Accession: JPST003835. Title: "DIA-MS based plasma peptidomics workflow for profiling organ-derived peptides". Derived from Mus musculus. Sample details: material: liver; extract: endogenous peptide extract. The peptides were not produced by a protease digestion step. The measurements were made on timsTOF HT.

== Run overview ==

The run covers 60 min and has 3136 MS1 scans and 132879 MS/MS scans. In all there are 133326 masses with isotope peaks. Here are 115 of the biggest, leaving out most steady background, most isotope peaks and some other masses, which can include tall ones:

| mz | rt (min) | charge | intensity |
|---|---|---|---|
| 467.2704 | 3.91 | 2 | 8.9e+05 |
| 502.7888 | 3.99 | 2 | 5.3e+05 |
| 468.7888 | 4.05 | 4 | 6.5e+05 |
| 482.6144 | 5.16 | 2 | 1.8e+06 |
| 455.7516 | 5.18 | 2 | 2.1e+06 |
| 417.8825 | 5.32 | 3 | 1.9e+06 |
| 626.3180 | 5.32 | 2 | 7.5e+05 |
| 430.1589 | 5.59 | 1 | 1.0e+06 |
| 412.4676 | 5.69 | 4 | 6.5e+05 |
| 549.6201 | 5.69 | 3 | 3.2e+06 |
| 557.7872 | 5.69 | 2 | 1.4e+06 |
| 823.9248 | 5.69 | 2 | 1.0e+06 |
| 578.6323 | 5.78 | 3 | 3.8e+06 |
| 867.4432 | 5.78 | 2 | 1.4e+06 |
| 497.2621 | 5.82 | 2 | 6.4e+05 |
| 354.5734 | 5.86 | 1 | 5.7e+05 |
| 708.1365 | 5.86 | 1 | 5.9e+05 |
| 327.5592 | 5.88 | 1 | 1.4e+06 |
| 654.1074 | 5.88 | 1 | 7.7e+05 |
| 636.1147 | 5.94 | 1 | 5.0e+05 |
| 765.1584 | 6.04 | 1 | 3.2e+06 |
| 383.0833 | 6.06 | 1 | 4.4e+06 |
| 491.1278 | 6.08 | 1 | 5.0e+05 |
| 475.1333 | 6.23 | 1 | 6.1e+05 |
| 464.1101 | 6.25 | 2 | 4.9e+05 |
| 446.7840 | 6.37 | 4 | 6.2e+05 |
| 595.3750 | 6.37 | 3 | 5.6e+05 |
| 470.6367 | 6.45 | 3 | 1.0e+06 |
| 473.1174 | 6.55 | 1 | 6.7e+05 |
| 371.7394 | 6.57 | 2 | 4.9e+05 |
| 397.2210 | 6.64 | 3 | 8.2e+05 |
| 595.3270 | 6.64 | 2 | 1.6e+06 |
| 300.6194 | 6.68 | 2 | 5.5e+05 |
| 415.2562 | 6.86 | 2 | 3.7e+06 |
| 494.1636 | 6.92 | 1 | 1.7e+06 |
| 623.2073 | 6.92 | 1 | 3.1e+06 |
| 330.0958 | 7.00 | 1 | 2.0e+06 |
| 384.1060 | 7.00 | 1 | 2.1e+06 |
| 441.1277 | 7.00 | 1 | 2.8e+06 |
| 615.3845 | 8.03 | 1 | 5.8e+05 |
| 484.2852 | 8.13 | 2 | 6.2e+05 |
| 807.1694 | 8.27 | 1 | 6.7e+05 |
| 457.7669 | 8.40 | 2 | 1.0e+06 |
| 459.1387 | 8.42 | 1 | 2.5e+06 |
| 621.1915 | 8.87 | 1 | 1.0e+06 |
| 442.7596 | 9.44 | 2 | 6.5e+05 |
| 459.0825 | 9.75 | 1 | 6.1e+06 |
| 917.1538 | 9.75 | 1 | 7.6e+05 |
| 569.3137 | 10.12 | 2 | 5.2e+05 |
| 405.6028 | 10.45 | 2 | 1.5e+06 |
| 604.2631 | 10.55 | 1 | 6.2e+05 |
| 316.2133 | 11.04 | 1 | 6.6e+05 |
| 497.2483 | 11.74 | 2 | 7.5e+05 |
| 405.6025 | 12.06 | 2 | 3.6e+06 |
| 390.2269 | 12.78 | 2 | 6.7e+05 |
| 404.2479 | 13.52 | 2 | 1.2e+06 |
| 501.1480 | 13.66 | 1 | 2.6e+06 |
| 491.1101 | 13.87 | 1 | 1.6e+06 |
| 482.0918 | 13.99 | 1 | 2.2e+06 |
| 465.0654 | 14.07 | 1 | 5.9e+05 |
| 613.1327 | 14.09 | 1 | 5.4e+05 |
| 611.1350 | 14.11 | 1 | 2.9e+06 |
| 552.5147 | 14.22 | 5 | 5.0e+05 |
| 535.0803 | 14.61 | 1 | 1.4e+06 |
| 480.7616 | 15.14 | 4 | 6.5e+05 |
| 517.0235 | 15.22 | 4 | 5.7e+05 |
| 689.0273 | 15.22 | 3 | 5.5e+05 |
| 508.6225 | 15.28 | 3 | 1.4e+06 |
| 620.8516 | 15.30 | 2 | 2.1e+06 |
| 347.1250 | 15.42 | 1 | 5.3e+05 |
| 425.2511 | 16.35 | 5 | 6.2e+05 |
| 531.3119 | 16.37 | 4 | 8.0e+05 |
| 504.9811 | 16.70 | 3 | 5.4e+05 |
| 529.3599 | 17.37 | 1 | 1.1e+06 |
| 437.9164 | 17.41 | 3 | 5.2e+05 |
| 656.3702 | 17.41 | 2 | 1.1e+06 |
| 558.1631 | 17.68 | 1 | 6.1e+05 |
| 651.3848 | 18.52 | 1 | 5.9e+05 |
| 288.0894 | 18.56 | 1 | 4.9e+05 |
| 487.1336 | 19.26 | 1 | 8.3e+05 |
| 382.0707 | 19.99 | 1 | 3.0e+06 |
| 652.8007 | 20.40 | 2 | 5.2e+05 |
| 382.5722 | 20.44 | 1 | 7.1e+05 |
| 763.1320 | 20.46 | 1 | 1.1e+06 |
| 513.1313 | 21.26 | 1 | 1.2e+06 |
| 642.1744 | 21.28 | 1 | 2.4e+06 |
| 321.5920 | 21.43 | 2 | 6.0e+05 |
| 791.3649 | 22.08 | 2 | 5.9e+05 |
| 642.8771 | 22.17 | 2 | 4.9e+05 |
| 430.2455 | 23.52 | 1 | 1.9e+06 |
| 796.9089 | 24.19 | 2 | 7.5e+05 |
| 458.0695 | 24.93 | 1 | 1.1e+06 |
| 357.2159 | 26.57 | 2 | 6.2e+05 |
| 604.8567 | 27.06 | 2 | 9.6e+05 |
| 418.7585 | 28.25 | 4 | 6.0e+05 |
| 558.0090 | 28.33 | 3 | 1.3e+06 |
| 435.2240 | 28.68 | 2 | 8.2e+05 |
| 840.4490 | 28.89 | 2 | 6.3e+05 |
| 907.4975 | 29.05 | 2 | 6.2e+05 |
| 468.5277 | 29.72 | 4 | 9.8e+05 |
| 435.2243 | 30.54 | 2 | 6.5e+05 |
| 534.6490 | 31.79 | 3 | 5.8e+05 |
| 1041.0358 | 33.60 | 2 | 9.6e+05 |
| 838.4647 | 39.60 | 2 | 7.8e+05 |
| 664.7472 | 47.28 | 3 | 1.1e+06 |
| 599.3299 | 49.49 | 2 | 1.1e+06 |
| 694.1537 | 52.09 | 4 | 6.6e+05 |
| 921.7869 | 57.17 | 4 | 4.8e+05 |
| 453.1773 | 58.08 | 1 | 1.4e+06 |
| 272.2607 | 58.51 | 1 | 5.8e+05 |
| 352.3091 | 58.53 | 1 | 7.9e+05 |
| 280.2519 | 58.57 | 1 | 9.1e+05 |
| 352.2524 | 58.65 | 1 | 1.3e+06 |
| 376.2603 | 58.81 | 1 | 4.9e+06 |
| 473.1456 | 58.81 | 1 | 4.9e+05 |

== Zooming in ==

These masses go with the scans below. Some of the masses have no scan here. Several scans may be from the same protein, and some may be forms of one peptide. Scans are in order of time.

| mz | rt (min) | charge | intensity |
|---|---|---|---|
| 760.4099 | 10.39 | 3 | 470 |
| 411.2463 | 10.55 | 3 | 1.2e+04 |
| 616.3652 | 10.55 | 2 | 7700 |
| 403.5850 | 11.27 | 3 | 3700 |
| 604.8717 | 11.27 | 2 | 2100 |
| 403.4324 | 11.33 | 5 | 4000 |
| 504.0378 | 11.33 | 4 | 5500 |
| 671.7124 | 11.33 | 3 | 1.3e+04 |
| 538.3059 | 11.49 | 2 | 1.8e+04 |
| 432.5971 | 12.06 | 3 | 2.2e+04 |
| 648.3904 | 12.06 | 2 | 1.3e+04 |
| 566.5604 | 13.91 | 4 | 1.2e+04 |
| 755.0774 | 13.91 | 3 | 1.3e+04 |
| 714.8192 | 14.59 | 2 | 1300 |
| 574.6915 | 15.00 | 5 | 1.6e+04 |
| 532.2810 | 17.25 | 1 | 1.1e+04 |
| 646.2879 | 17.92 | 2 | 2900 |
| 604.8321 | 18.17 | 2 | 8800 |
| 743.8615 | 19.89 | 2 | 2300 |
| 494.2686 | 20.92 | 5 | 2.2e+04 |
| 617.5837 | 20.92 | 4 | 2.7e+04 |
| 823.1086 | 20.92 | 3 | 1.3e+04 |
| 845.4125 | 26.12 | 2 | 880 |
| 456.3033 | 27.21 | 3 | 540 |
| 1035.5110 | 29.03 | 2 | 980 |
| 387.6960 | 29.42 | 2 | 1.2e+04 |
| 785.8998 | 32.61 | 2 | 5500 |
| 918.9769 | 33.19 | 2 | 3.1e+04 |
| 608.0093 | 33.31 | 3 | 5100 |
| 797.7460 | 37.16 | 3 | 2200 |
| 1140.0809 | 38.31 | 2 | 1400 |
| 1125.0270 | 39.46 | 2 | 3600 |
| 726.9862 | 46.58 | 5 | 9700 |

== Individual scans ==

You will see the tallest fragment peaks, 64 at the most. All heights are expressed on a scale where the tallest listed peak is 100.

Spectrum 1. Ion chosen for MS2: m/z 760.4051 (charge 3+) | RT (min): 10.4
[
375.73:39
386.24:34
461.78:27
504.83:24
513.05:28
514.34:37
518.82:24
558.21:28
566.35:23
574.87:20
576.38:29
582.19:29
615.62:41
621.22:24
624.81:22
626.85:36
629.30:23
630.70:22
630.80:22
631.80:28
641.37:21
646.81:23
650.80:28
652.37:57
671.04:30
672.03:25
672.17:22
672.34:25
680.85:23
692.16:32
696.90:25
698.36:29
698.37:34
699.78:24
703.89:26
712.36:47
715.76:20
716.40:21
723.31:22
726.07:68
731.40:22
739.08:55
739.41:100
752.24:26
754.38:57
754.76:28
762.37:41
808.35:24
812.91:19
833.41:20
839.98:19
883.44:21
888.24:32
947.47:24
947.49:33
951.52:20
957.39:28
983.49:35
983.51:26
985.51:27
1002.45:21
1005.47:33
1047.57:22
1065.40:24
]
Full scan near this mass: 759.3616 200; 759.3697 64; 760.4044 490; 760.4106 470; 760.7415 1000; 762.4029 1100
What it could be:
- SVKAKTAHIVLEDGTKM[+15.9949]KGYS, probability 90%
From: Carbamoyl-phosphate synthase [ammonia], mitochondrial (Cps1, Q8C196)
Fragment assignments: b4 at 386.24, b5 at 514.34, b11-NH3^2 at 566.35, b11^2 at 574.87, y12^2 at 672.34, b13^2 at 696.90, y19^3 at 698.37, b14-H2O^2 at 716.40, y20^3 at 731.40, precursor-CH4SO^3 at 739.08, precursor-CH4SO^3 M+1 at 739.41, b16^2 at 839.98, y16^2 at 883.44, y17^2 at 947.49, y9 at 1002.45

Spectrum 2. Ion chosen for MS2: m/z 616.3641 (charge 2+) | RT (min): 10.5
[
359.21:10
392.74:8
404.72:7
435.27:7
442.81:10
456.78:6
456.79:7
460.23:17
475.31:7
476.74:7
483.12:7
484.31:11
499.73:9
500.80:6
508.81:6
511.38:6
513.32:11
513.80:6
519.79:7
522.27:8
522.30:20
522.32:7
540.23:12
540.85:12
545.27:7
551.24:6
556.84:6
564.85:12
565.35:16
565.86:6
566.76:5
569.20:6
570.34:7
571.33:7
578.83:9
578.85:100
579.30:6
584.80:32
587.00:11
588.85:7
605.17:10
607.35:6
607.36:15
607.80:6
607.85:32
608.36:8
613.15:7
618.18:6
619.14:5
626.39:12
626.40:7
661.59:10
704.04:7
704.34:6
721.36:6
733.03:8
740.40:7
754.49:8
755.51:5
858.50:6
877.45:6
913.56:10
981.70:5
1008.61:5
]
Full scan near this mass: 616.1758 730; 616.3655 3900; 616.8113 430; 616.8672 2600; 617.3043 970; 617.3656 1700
What it could be:
- KIIRDKGTMLG, probability 99%
From: Carbamoyl-phosphate synthase [ammonia], mitochondrial (Cps1, Q8C196)
Fragment assignments: b8^2 at 456.78, y5-H2O at 460.23, b4 at 511.38, b9-NH3^2 at 513.80, b9^2 at 522.30, b10-NH3^2 at 570.34, b10^2 at 578.85, precursor-H2O^2 at 607.35, precursor-NH3^2 at 607.85, b5 at 626.39, y7-NH3 at 704.34, y7 at 721.36, b6 at 754.49, y8 at 877.45

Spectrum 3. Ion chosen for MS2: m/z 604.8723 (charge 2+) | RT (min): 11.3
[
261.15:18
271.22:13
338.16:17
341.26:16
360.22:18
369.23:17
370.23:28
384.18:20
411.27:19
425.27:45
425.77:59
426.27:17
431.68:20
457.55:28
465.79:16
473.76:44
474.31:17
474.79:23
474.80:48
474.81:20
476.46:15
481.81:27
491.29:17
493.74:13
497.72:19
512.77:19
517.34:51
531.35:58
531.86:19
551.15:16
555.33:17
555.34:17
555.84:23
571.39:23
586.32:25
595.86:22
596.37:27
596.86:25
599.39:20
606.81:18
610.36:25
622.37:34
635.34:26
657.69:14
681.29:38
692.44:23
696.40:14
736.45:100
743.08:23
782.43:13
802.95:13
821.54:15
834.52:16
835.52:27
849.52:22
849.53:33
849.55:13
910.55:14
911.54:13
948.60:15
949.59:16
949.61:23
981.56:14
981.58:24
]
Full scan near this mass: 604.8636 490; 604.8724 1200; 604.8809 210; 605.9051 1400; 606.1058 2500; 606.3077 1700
What it could be:
- VKAKTAHIVLE, probability 99%
From: Carbamoyl-phosphate synthase [ammonia], mitochondrial (Cps1, Q8C196)
Fragment assignments: y2 at 261.15, a3 at 271.22, y3 at 360.22, b8^2 at 425.27, b9-H2O^2 at 465.79, b9^2 at 474.80, y9^2 at 491.29, b10^2 at 531.35, y10^2 at 555.34, y10^2 M+1 at 555.84, precursor-H2O^2 at 595.86, precursor-NH3^2 at 596.37, b6 at 599.39, y5 at 610.36, b7 at 736.45, y7 at 782.43, a8 at 821.54, b8 at 849.53, y8 at 910.55, b9 at 948.60, y9 at 981.58

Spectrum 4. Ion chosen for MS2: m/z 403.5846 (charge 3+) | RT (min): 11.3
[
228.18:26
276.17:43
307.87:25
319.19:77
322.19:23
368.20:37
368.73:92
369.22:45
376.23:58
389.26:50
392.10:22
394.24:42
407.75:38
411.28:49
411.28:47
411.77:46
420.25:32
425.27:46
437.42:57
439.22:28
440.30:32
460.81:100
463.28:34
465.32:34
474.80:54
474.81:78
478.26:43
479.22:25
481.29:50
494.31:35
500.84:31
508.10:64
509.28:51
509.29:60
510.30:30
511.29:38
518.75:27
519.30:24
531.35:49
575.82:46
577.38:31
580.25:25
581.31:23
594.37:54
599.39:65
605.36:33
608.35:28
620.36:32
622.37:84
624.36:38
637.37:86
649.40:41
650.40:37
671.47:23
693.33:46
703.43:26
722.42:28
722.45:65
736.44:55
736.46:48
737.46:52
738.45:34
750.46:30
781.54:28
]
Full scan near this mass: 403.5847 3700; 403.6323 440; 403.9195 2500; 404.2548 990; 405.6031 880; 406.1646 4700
The same neutral mass as scan 3, at another charge and at about the same time. The peaks in common include that scan's b6, b7, b8^2, b9^2 and b10^2.
What it could be:
- VKAKTAHIVLE, probability 90%
From: Carbamoyl-phosphate synthase [ammonia], mitochondrial (Cps1, Q8C196)
Fragment assignments: b2 at 228.18, b7^2 at 368.73, b8^2 at 425.27, b9^2 at 474.81, b10^2 at 531.35, b6 at 599.39, b7 at 736.44

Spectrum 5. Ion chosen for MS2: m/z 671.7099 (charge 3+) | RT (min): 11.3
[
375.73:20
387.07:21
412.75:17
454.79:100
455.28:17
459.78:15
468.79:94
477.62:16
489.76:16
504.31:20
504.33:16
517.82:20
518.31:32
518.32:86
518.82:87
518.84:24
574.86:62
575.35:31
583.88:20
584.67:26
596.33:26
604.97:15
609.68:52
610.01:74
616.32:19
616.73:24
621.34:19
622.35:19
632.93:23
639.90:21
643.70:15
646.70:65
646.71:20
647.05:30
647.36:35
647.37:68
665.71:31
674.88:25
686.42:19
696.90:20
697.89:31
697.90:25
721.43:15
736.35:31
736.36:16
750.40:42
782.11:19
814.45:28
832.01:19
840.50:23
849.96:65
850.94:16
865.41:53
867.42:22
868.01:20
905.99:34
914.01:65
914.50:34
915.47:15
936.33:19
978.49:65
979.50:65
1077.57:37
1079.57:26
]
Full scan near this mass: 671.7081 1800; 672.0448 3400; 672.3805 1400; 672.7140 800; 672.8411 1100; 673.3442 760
Compared with scan 1, the neutral mass is about 266.09 Da lighter. The peaks in common include scan 1's b11^2 and b13^2. Shifted by that mass, divided by the ion's charge: scan 1's y9 to 736.36 (y7 here), y16^2 to 750.40 (y14^2 here), y17^2 to 814.45 (y15^2 here), y19^3 to 609.68 (y17^3 here).
What it could be:
- SVKAKTAHIVLEDGTKMKG, probability 99%
From: Carbamoyl-phosphate synthase [ammonia], mitochondrial (Cps1, Q8C196)
Fragment assignments: internal-IVLE at 455.28, b9-H2O^2 at 459.78, b9^2 at 468.79, b10^2 at 518.32, b10^2 M+1 at 518.82, b11^2 at 574.86, y17^3 at 609.68, y17^3 M+1 at 610.01, y6 at 621.34, precursor-H2O^3 at 665.71, b7 at 686.42, b13^2 at 696.90, y7 at 736.36, y14^2 at 750.40, y15^2 at 814.45, y16^2 at 849.96, y8 at 865.41, y17^2 at 914.01, y9 at 978.49, y9 M+1 at 979.50, y10 at 1077.57

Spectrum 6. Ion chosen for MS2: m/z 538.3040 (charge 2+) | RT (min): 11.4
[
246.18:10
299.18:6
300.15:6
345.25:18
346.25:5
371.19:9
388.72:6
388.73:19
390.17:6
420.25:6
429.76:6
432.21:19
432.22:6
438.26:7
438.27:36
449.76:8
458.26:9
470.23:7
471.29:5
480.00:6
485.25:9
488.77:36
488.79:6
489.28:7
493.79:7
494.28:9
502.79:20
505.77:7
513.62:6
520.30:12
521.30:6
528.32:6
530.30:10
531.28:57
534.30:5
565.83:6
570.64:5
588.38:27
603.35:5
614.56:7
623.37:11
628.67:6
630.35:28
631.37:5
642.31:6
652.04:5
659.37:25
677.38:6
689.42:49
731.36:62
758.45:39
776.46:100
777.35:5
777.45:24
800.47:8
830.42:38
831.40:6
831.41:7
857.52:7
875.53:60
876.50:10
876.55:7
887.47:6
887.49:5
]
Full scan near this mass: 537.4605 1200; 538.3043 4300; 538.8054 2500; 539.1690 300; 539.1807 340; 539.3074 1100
What it could be:
- AEVSTKDVKV, probability 99%
From: Carbamoyl-phosphate synthase [ammonia], mitochondrial (Cps1, Q8C196)
Fragment assignments: y2 at 246.18, y3 at 345.25, y7^2 at 388.73, y8-NH3^2 at 429.76, internal-STKD at 432.21, y8^2 at 438.27, b5-H2O at 470.23, internal-KDVK at 471.29, y9-H2O^2 at 493.79, y9-NH3^2 at 494.28, y9^2 at 502.79, y5 at 588.38, y6 at 689.42, b7 at 731.36, y7-H2O at 758.45, y7 at 776.46, b8 at 830.42, y8-H2O at 857.52, y8 at 875.53

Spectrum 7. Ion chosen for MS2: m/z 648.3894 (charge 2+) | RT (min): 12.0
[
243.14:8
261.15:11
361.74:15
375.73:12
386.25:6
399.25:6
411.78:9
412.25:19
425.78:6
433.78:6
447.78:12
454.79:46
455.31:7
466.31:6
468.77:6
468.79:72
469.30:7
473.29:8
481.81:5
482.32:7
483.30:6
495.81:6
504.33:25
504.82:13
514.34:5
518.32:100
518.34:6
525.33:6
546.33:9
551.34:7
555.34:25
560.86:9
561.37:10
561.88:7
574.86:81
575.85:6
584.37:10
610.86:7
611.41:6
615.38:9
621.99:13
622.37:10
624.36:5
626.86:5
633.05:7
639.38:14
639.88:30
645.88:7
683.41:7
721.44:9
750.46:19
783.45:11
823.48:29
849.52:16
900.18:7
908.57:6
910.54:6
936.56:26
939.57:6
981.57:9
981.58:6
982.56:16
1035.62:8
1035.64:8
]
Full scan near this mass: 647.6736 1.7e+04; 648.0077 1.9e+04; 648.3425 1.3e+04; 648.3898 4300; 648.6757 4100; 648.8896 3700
Against scan 4, the neutral mass is about 87.03 Da heavier. Moved by the same mass, divided by the ion's charge: that scan's b7 to 823.48 (b8 here), b7^2 to 412.25 (b8^2 here), b8^2 to 468.79 (b9^2 here), b9^2 to 518.32 (b10^2 here), b10^2 to 574.86 (b11^2 here).
What it could be:
- SVKAKTAHIVLE, probability 99%
From: Carbamoyl-phosphate synthase [ammonia], mitochondrial (Cps1, Q8C196)
Fragment assignments: y2-H2O at 243.14, y2 at 261.15, b8^2 at 412.25, b9^2 at 468.79, y4 at 473.29, b5 at 514.34, b10^2 at 518.32, y10-H2O^2 at 546.33, y10^2 at 555.34, b11^2 at 574.86, b6 at 615.38, precursor-H2O^2 at 639.38, precursor-NH3^2 at 639.88, b8 at 823.48, a9 at 908.57, y8 at 910.54, b9 at 936.56, y9 at 981.58, b10 at 1035.64

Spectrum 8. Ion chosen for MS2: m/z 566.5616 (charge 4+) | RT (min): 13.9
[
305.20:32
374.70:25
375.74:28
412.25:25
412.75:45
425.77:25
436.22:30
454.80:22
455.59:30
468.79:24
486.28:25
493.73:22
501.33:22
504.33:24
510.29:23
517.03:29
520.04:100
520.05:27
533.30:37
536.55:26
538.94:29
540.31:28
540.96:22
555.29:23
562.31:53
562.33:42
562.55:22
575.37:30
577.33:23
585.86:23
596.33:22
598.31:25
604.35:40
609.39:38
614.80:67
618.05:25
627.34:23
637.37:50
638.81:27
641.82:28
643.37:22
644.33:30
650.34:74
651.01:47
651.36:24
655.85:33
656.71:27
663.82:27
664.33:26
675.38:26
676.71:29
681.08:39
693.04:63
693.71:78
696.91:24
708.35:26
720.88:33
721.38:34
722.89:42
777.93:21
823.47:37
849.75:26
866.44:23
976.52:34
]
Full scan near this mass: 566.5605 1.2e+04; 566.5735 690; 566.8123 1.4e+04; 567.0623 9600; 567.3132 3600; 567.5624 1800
Relative to scan 1, the neutral mass is about 15.98 Da lighter. Recurring here: that scan's b13^2. Moved by the same mass, divided by the ion's charge: that scan's y12^2 to 664.33, y19^3 to 693.04.
What it could be:
- SVKAKTAHIVLEDGTKMKGYS, probability 90%
From: Carbamoyl-phosphate synthase [ammonia], mitochondrial (Cps1, Q8C196)
Fragment assignments: b8^2 at 412.25, y8^2 at 436.22, b9^2 at 468.79, y9^2 at 493.73, y19^4 at 520.04, precursor-NH3^4 at 562.31, y11^2 at 614.80, y18^3 at 650.34, y12^2 at 664.33, y19^3 at 693.04, b13^2 at 696.91, y13^2 at 720.88, y13^2 M+1 at 721.38, b8 at 823.47, y16-H2O^2 at 866.44

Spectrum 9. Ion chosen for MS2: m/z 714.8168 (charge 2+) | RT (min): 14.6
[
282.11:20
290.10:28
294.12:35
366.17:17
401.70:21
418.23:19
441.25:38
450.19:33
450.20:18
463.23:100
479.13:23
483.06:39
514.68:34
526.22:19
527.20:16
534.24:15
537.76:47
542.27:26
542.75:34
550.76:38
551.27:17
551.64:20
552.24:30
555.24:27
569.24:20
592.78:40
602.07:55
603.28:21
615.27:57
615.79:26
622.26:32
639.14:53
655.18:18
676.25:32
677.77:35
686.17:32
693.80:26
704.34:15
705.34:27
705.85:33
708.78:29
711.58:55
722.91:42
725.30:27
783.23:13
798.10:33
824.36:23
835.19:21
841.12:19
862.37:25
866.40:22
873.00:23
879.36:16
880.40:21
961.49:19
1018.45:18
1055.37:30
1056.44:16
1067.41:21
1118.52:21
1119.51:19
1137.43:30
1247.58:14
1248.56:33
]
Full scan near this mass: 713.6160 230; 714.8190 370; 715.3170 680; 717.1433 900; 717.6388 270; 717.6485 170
What it could be:
- HPEVSPGPTDTEY, probability 99%
From: Carbamoyl-phosphate synthase [ammonia], mitochondrial (Cps1, Q8C196)
Fragment assignments: b4 at 463.23, y4 at 527.20, b11-H2O^2 at 550.76, b12-H2O^2 at 615.27, b7 at 704.34, y6 at 725.30, y8 at 879.36, b11 at 1118.52

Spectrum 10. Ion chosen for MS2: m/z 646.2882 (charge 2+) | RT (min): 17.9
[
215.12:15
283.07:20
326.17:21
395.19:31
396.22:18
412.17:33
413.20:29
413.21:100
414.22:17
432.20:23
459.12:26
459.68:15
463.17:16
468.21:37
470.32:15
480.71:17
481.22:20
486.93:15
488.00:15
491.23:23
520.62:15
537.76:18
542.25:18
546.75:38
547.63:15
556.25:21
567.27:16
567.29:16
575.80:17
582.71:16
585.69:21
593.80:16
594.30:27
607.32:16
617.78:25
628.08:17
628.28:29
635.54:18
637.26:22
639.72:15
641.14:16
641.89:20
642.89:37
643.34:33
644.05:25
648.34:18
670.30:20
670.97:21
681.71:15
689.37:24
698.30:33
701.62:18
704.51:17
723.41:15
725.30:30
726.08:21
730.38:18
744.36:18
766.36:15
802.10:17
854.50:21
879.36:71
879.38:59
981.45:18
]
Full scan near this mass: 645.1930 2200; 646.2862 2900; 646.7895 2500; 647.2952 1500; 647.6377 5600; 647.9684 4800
Relative to scan 9, this peptide measures about 137.06 Da lighter. The peaks in common include that scan's y6 and y8. Moved by the same mass: that scan's b4 to 326.17 (b3 here), b7 to 567.27 (b6 here), b11 to 981.45 (b10 here).
What it could be:
- PEVSPGPTDTEY, probability 90%
From: Carbamoyl-phosphate synthase [ammonia], mitochondrial (Cps1, Q8C196)
Fragment assignments: b3 at 326.17, b4-H2O at 395.19, y3 at 412.17, b4 at 413.21, internal-PGPTD at 468.21, b6 at 567.27, y6 at 725.30, y8 at 879.38, b10 at 981.45

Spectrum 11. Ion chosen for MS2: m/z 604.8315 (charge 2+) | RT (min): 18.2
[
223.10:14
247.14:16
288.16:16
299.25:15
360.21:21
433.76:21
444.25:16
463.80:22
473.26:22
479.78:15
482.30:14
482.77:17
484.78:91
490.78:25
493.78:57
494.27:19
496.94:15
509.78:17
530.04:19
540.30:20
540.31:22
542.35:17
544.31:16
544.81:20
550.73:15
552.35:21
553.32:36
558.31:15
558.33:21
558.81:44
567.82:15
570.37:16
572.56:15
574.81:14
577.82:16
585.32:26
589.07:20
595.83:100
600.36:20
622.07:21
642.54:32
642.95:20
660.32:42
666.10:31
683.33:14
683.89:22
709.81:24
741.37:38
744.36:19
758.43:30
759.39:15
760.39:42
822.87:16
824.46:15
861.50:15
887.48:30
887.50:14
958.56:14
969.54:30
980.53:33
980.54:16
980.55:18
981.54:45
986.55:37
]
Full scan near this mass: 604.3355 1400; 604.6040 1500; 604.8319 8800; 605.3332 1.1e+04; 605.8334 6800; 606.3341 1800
What it could be:
- EVSTKDVKVFG, probability 99%
From: Carbamoyl-phosphate synthase [ammonia], mitochondrial (Cps1, Q8C196)
Fragment assignments: y2 at 223.10, a3 at 288.16, b8^2 at 444.25, b9-H2O^2 at 484.78, y9^2 at 490.78, b9^2 at 493.78, y10^2 at 540.31, b10-H2O^2 at 558.31, b10-NH3^2 at 558.81, precursor-H2O^2 at 595.83, b6 at 660.32, b7-H2O at 741.37, b7 at 759.39, b8 at 887.48, a9 at 958.56, b9-NH3 at 969.54, y9 at 980.54, b9 at 986.55

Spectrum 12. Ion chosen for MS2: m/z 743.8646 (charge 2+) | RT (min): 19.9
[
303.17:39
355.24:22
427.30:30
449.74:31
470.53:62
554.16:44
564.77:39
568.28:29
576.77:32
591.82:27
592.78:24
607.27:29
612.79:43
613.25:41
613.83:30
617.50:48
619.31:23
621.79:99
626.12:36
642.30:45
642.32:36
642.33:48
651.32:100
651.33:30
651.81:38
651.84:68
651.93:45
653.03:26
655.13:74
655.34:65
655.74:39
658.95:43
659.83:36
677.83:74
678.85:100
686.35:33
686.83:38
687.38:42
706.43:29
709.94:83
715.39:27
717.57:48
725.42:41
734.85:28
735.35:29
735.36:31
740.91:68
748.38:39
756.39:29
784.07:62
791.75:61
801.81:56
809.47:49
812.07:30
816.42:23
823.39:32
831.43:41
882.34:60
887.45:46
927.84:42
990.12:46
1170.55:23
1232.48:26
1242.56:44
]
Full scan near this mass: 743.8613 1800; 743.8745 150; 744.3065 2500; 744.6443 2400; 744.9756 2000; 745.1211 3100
What it could be:
- GGAPDTTARDELGLN, probability 90%
From: Carbamoyl-phosphate synthase [ammonia], mitochondrial (Cps1, Q8C196)
Fragment assignments: y3 at 303.17, b12^2 at 592.78, b13-NH3^2 at 612.79, y6-H2O at 642.30, y12-H2O^2 at 642.32, y12^2 at 651.32, b14^2 at 677.83, y13^2 at 686.83, precursor-H2O^2 at 734.85, precursor-NH3^2 at 735.35, y7 at 816.42, y8 at 887.45

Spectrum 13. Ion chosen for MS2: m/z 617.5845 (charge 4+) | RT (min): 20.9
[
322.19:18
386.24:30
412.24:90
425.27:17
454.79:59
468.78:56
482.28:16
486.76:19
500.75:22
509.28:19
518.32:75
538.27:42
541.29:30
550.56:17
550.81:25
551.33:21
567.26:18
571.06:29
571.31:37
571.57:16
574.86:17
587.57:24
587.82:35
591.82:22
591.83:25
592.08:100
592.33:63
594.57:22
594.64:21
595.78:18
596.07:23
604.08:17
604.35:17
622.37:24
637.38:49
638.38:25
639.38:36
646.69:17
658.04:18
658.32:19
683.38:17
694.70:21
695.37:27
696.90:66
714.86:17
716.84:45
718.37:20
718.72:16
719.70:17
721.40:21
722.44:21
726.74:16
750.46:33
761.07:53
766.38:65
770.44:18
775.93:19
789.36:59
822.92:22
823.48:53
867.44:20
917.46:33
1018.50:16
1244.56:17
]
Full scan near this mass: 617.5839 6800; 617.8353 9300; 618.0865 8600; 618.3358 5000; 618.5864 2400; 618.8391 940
Against scan 8, this peptide measures about 204.09 Da heavier. Shared peaks include that scan's b8, b8^2, b9^2 and b13^2. Shifted by that mass, divided by the ion's charge: scan 8's y8^2 to 538.27 (y10^2 here), y9^2 to 595.78 (y11^2 here), y11^2 to 716.84 (y13^2 here), y12^2 to 766.38 (y14^2 here), y13^2 to 822.92 (y15^2 here).
What it could be:
- SVKAKTAHIVLEDGTKMKGYSFG, probability 99%
From: Carbamoyl-phosphate synthase [ammonia], mitochondrial (Cps1, Q8C196)
Fragment assignments: internal-AHI at 322.19, b4 at 386.24, b8^2 at 412.24, b9^2 at 468.78, y9-H2O^2 at 500.75, b10^2 at 518.32, y10^2 at 538.27, y21^4 at 571.06, y21^4 M+1 at 571.31, b11^2 at 574.86, y11^2 at 595.78, b12^2 at 639.38, y6 at 658.32, y19^3 at 694.70, b13^2 at 696.90, y13^2 at 716.84, y20^3 at 718.37, y21^3 at 761.07, y14^2 at 766.38, b15^2 at 775.93, y7 at 789.36, y15^2 at 822.92, b8 at 823.48, y8 at 917.46, y9 at 1018.50

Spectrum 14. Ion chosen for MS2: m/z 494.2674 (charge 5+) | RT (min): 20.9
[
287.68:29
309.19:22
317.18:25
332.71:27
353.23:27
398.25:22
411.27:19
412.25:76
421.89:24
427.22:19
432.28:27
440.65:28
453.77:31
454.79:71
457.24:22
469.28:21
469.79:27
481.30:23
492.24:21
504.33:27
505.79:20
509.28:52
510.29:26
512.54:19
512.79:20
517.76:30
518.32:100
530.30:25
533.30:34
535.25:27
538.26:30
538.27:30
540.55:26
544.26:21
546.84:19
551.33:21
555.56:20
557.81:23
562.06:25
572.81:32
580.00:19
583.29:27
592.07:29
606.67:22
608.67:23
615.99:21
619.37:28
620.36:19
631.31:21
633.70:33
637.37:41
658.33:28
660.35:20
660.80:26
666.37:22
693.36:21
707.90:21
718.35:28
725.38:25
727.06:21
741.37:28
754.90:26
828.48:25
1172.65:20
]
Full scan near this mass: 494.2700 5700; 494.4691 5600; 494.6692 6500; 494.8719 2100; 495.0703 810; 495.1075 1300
Same neutral mass as scan 13, at another charge and at about the same time. Shared peaks include scan 13's b8^2, b10^2 and y10^2.
What it could be:
- SVKAKTAHIVLEDGTKMKGYSFG, probability 60%
From: Carbamoyl-phosphate synthase [ammonia], mitochondrial (Cps1, Q8C196), if the peptide is right
Fragment assignments: b8^2 at 412.25, b10^2 at 518.32, y10^2 at 538.27

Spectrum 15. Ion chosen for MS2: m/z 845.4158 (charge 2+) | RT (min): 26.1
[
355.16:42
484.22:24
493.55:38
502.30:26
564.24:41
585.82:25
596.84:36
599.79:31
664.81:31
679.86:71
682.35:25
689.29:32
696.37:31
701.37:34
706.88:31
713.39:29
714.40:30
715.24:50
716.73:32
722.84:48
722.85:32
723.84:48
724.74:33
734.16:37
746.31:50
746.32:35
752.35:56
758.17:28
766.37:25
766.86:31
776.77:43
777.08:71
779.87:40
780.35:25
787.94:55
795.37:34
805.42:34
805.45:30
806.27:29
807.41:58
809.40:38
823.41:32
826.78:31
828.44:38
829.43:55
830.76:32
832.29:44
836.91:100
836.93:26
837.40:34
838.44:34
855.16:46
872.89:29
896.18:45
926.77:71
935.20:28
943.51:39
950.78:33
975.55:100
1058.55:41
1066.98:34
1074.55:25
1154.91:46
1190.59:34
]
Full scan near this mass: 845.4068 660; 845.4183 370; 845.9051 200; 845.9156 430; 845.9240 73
What it could be:
- EGQSVDFVDPNKQNL, probability 90%
From: Carbamoyl-phosphate synthase [ammonia], mitochondrial (Cps1, Q8C196)
Fragment assignments: y4 at 502.30, y6 at 713.39, b13^2 at 722.84, b14^2 at 779.87, y9 at 1074.55

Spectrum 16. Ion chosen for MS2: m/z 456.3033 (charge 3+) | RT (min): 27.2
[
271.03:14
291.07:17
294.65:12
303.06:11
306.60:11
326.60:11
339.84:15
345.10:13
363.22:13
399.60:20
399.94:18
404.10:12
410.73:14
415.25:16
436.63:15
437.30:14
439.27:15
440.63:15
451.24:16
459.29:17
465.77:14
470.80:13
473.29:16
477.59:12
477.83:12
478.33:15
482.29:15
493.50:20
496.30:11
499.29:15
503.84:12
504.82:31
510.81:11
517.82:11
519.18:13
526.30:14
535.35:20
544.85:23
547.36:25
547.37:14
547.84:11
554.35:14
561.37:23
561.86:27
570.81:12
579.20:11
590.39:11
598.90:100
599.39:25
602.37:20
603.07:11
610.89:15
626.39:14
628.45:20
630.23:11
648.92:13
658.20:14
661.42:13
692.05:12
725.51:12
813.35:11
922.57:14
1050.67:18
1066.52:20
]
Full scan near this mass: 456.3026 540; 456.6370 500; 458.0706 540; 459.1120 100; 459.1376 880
What it could be:
- GIKNNVIRLLVK, probability 99%
From: Carbamoyl-phosphate synthase [ammonia], mitochondrial (Cps1, Q8C196)
Fragment assignments: y10^3 at 399.60, y11^3 at 437.30, b8-H2O^2 at 439.27, y8^2 at 477.83, b9-NH3^2 at 496.30, b9^2 at 504.82, b10^2 at 561.37, y10-NH3^2 at 590.39, y10^2 at 598.90, b11^2 at 610.89, y5 at 628.45

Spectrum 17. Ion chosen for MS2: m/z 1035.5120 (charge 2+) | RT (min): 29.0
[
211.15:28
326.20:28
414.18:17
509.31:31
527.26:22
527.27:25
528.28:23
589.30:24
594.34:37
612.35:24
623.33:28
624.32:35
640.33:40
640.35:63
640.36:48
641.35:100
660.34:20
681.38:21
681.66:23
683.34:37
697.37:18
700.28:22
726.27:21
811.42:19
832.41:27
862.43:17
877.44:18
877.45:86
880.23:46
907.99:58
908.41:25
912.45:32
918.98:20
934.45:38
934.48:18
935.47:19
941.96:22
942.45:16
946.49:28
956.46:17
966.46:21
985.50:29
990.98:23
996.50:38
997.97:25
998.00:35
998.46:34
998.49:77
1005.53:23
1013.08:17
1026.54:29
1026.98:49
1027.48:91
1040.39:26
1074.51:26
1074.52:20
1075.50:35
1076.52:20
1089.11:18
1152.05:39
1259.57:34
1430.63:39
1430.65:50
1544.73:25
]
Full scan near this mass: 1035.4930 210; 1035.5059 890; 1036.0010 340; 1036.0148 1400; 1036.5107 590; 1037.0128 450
What it could be:
- MANPIIGNGGAPDTTARDELG, probability 90%
From: Carbamoyl-phosphate synthase [ammonia], mitochondrial (Cps1, Q8C196)
Fragment assignments: b4 at 414.18, b5 at 527.26, y5 at 589.30, b6-NH3 at 623.33, b6 at 640.35, y6 at 660.34, b7 at 697.37, b8 at 811.42, y8 at 862.43, y18^2 at 877.44, y19^2 at 934.45, b11 at 996.50, b20^2 at 997.97, precursor-NH3^2 at 1026.98, precursor-NH3^2 M+1 at 1027.48, y10 at 1074.51, b12-NH3 at 1076.52, y13 at 1259.57, y15 at 1430.65

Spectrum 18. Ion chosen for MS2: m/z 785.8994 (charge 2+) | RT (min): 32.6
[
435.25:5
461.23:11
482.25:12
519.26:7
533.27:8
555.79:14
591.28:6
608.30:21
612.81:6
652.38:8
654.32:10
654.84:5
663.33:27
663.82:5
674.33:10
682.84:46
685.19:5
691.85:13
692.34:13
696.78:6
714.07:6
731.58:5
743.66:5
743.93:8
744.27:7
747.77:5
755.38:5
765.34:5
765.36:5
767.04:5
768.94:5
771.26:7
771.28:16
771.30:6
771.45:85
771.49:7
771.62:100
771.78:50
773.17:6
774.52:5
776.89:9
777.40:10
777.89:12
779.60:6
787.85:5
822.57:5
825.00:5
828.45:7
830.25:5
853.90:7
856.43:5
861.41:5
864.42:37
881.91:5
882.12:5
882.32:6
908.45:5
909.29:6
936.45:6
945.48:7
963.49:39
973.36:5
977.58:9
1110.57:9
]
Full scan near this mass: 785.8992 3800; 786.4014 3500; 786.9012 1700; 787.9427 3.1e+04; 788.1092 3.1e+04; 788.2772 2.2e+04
What it could be:
- HPSSVAGEVVFNTGLG, probability 90%
From: Carbamoyl-phosphate synthase [ammonia], mitochondrial (Cps1, Q8C196)
Fragment assignments: y5 at 461.23, b10^2 at 482.25, b11^2 at 555.79, y6-NH3 at 591.28, y6 at 608.30, b12^2 at 612.81, b13-H2O^2 at 654.32, b13^2 at 663.33, b14-H2O^2 at 682.84, b14^2 at 691.85, b14^2 M+1 at 692.34, b8 at 765.34, precursor-H2O^2 at 776.89, precursor-NH3^2 at 777.40, precursor-NH3^2 M+1 at 777.89, b9 at 864.42, b10-H2O at 945.48, b10 at 963.49, b11 at 1110.57

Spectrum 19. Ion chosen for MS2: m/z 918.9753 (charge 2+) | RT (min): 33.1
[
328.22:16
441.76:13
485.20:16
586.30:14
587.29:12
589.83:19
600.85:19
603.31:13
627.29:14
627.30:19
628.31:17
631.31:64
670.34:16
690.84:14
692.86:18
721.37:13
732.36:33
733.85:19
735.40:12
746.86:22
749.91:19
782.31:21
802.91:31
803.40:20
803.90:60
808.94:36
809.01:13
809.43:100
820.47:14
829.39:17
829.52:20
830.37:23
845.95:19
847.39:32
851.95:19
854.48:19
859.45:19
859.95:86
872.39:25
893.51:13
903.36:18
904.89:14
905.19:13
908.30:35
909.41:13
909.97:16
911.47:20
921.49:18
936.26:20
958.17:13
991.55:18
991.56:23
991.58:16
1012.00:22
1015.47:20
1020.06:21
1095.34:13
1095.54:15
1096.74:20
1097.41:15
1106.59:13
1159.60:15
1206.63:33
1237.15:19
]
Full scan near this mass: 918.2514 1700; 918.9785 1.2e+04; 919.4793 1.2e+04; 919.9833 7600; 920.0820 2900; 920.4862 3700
What it could be:
- GYPEALTDPAYKGQILT, probability 99%
From: Carbamoyl-phosphate synthase [ammonia], mitochondrial (Cps1, Q8C196)
Fragment assignments: y3-H2O at 328.22, a6 at 603.31, internal-PEALTD at 627.30, b6 at 631.31, b7 at 732.36, b15^2 at 802.91, y15^2 at 808.94, b8 at 847.39, b16^2 at 859.45, y8 at 893.51, precursor-H2O^2 at 909.97, b10 at 1015.47, y11 at 1206.63

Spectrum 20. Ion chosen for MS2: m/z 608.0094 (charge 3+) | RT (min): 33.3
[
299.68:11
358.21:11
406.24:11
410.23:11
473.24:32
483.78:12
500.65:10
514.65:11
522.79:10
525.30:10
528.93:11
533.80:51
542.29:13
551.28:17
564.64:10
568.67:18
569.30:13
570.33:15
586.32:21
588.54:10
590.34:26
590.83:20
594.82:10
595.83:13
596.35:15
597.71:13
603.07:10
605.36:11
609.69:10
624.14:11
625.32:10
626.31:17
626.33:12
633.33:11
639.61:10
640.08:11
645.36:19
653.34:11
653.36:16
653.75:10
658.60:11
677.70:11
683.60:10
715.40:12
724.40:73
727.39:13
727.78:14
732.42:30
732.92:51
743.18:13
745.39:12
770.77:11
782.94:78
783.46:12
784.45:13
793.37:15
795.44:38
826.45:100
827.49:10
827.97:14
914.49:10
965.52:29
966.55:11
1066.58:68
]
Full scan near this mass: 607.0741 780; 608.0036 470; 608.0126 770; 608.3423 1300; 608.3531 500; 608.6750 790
What it could be:
- GISTGNIITGLAAGAKSYK, probability 99%
From: Carbamoyl-phosphate synthase [ammonia], mitochondrial (Cps1, Q8C196)
Fragment assignments: y4 at 525.30, y11^2 at 533.80, y12^2 at 590.34, y5 at 596.35, b7-H2O at 625.32, b7-NH3 at 626.31, y6 at 653.36, y7 at 724.40, y15^2 at 732.42, y15^2 M+1 at 732.92, y16^2 at 782.94, y8 at 795.44, y17^2 at 826.45, b10 at 914.49, y10 at 965.52, y11 at 1066.58

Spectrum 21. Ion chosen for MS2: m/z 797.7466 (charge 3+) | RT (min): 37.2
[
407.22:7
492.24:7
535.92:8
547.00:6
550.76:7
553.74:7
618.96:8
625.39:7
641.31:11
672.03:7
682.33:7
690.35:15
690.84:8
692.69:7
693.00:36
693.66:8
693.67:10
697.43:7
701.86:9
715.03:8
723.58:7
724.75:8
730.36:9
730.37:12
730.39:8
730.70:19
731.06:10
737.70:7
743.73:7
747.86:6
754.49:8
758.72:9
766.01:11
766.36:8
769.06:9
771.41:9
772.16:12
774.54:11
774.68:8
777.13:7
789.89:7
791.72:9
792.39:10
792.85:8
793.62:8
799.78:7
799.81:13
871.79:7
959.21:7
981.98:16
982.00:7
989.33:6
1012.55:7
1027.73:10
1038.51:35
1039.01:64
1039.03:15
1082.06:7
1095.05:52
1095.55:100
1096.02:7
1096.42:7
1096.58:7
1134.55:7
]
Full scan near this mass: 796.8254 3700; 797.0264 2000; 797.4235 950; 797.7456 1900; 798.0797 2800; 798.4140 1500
What it could be:
- KIEFEGQSVDFVDPNKQNLIA, probability 60%
From: Carbamoyl-phosphate synthase [ammonia], mitochondrial (Cps1, Q8C196), if the peptide is right
Fragment assignments: b12^2 at 690.35, b13^2 at 747.86, y14-H2O^2 at 771.41, y9 at 1012.55, b18^2 at 1038.51, b18^2 M+1 at 1039.01, b19^2 at 1095.05, b19^2 M+1 at 1095.55

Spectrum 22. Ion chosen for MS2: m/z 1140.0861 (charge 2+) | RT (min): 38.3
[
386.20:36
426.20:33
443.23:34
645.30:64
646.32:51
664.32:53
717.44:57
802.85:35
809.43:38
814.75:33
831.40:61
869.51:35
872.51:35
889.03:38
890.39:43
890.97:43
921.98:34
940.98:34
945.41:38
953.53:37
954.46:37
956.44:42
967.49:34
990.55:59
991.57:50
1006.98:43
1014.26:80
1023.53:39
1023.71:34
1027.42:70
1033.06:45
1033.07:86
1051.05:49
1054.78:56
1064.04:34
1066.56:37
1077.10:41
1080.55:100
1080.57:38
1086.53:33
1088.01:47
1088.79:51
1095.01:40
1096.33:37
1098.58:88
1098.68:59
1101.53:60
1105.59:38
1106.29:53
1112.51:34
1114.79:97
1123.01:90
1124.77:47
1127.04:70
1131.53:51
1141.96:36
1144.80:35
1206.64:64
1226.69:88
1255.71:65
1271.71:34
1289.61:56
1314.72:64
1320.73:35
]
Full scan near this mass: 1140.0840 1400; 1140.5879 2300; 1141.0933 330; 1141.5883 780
Relative to scan 19, the neutral mass is about 442.22 Da heavier. The peaks in common include that scan's y11. Shifted by that mass, divided by the ion's charge: that scan's b8 to 1289.61 (b13 here), b16^2 to 1080.55 (b21^2 here).
What it could be:
- NTGLGGYPEALTDPAYKGQILT, probability 90%
From: Carbamoyl-phosphate synthase [ammonia], mitochondrial (Cps1, Q8C196)
Fragment assignments: b4 at 386.20, b5-NH3 at 426.20, b5 at 443.23, b7-H2O at 645.30, y9 at 990.55, y20-H2O^2 at 1023.53, b21^2 at 1080.55, y10 at 1105.59, y11 at 1206.64, b13 at 1289.61

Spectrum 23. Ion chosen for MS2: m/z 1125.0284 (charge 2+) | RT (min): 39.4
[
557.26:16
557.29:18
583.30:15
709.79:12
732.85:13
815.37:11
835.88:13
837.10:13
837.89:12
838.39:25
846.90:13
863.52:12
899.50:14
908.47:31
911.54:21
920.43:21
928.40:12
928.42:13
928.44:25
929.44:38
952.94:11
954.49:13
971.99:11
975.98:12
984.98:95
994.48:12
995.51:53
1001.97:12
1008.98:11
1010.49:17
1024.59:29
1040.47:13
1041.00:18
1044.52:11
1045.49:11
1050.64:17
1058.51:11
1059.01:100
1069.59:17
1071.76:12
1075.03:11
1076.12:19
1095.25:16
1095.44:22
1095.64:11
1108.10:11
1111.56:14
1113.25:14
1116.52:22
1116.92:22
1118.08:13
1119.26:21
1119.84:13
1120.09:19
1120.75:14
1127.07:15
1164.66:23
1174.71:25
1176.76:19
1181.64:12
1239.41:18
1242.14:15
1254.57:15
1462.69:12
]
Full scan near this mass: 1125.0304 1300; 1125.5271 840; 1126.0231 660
What it could be:
- AVQFHPEVSPGPTDTEYLFD, probability 90%
From: Carbamoyl-phosphate synthase [ammonia], mitochondrial (Cps1, Q8C196)
Fragment assignments: y4 at 557.26, b5 at 583.30, b16-H2O^2 at 837.89, b16-NH3^2 at 838.39, b16^2 at 846.90, b8 at 908.47, b17^2 at 928.42, b18-H2O^2 at 975.98, b18^2 at 984.98, b9 at 995.51, b19^2 at 1058.51, precursor-NH3^2 at 1116.52, y11 at 1254.57, b14 at 1462.69

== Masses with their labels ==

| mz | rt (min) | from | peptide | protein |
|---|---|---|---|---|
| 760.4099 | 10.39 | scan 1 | SVKAKTAHIVLEDGTKM[+15.9949]KGYS | Cps1 |
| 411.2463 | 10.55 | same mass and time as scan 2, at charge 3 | KIIRDKGTMLG | Cps1 |
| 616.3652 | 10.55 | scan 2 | KIIRDKGTMLG | Cps1 |
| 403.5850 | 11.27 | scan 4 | VKAKTAHIVLE | Cps1 |
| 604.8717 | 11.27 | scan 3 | VKAKTAHIVLE | Cps1 |
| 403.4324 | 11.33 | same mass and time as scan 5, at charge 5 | SVKAKTAHIVLEDGTKMKG | Cps1 |
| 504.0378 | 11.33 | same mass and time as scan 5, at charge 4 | SVKAKTAHIVLEDGTKMKG | Cps1 |
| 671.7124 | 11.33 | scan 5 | SVKAKTAHIVLEDGTKMKG | Cps1 |
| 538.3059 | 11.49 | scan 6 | AEVSTKDVKV | Cps1 |
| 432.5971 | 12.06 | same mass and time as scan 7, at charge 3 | SVKAKTAHIVLE | Cps1 |
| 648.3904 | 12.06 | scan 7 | SVKAKTAHIVLE | Cps1 |
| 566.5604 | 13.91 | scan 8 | SVKAKTAHIVLEDGTKMKGYS | Cps1 |
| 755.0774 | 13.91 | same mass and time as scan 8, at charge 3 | SVKAKTAHIVLEDGTKMKGYS | Cps1 |
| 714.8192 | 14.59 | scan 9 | HPEVSPGPTDTEY | Cps1 |
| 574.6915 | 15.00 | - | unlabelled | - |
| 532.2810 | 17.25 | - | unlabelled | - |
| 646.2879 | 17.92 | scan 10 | PEVSPGPTDTEY | Cps1 |
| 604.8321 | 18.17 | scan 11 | EVSTKDVKVFG | Cps1 |
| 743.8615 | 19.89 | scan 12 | GGAPDTTARDELGLN | Cps1 |
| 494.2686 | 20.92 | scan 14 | SVKAKTAHIVLEDGTKMKGYSFG (uncertain) | Cps1, if the peptide is right |
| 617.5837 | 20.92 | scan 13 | SVKAKTAHIVLEDGTKMKGYSFG | Cps1 |
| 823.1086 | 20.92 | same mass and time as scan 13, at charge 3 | SVKAKTAHIVLEDGTKMKGYSFG | Cps1 |
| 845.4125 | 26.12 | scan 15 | EGQSVDFVDPNKQNL | Cps1 |
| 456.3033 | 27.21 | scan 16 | GIKNNVIRLLVK | Cps1 |
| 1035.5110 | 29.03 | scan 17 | MANPIIGNGGAPDTTARDELG | Cps1 |
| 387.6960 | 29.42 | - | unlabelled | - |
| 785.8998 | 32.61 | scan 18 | HPSSVAGEVVFNTGLG | Cps1 |
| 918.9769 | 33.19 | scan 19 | GYPEALTDPAYKGQILT | Cps1 |
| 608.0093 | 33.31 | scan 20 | GISTGNIITGLAAGAKSYK | Cps1 |
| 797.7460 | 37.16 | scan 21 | KIEFEGQSVDFVDPNKQNLIA (uncertain) | Cps1, if the peptide is right |
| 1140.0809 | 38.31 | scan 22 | NTGLGGYPEALTDPAYKGQILT | Cps1 |
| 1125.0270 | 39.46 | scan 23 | AVQFHPEVSPGPTDTEYLFD | Cps1 |
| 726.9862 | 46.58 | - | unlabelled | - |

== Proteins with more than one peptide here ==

- Scans 1, 2, 3, 4, 5, 6, 7, 8, 9, 10, 11, 12, 13, 15, 16, 17, 18, 19, 20, 22 and 23: 19 peptides of Carbamoyl-phosphate synthase [ammonia], mitochondrial (Cps1, Q8C196). These scans cover residues 40-118, 171-181, 186-200, 202-213, 226-237, 292-310 and 373-392 of its 1500 residues. Scans 14 and 21 may belong here too.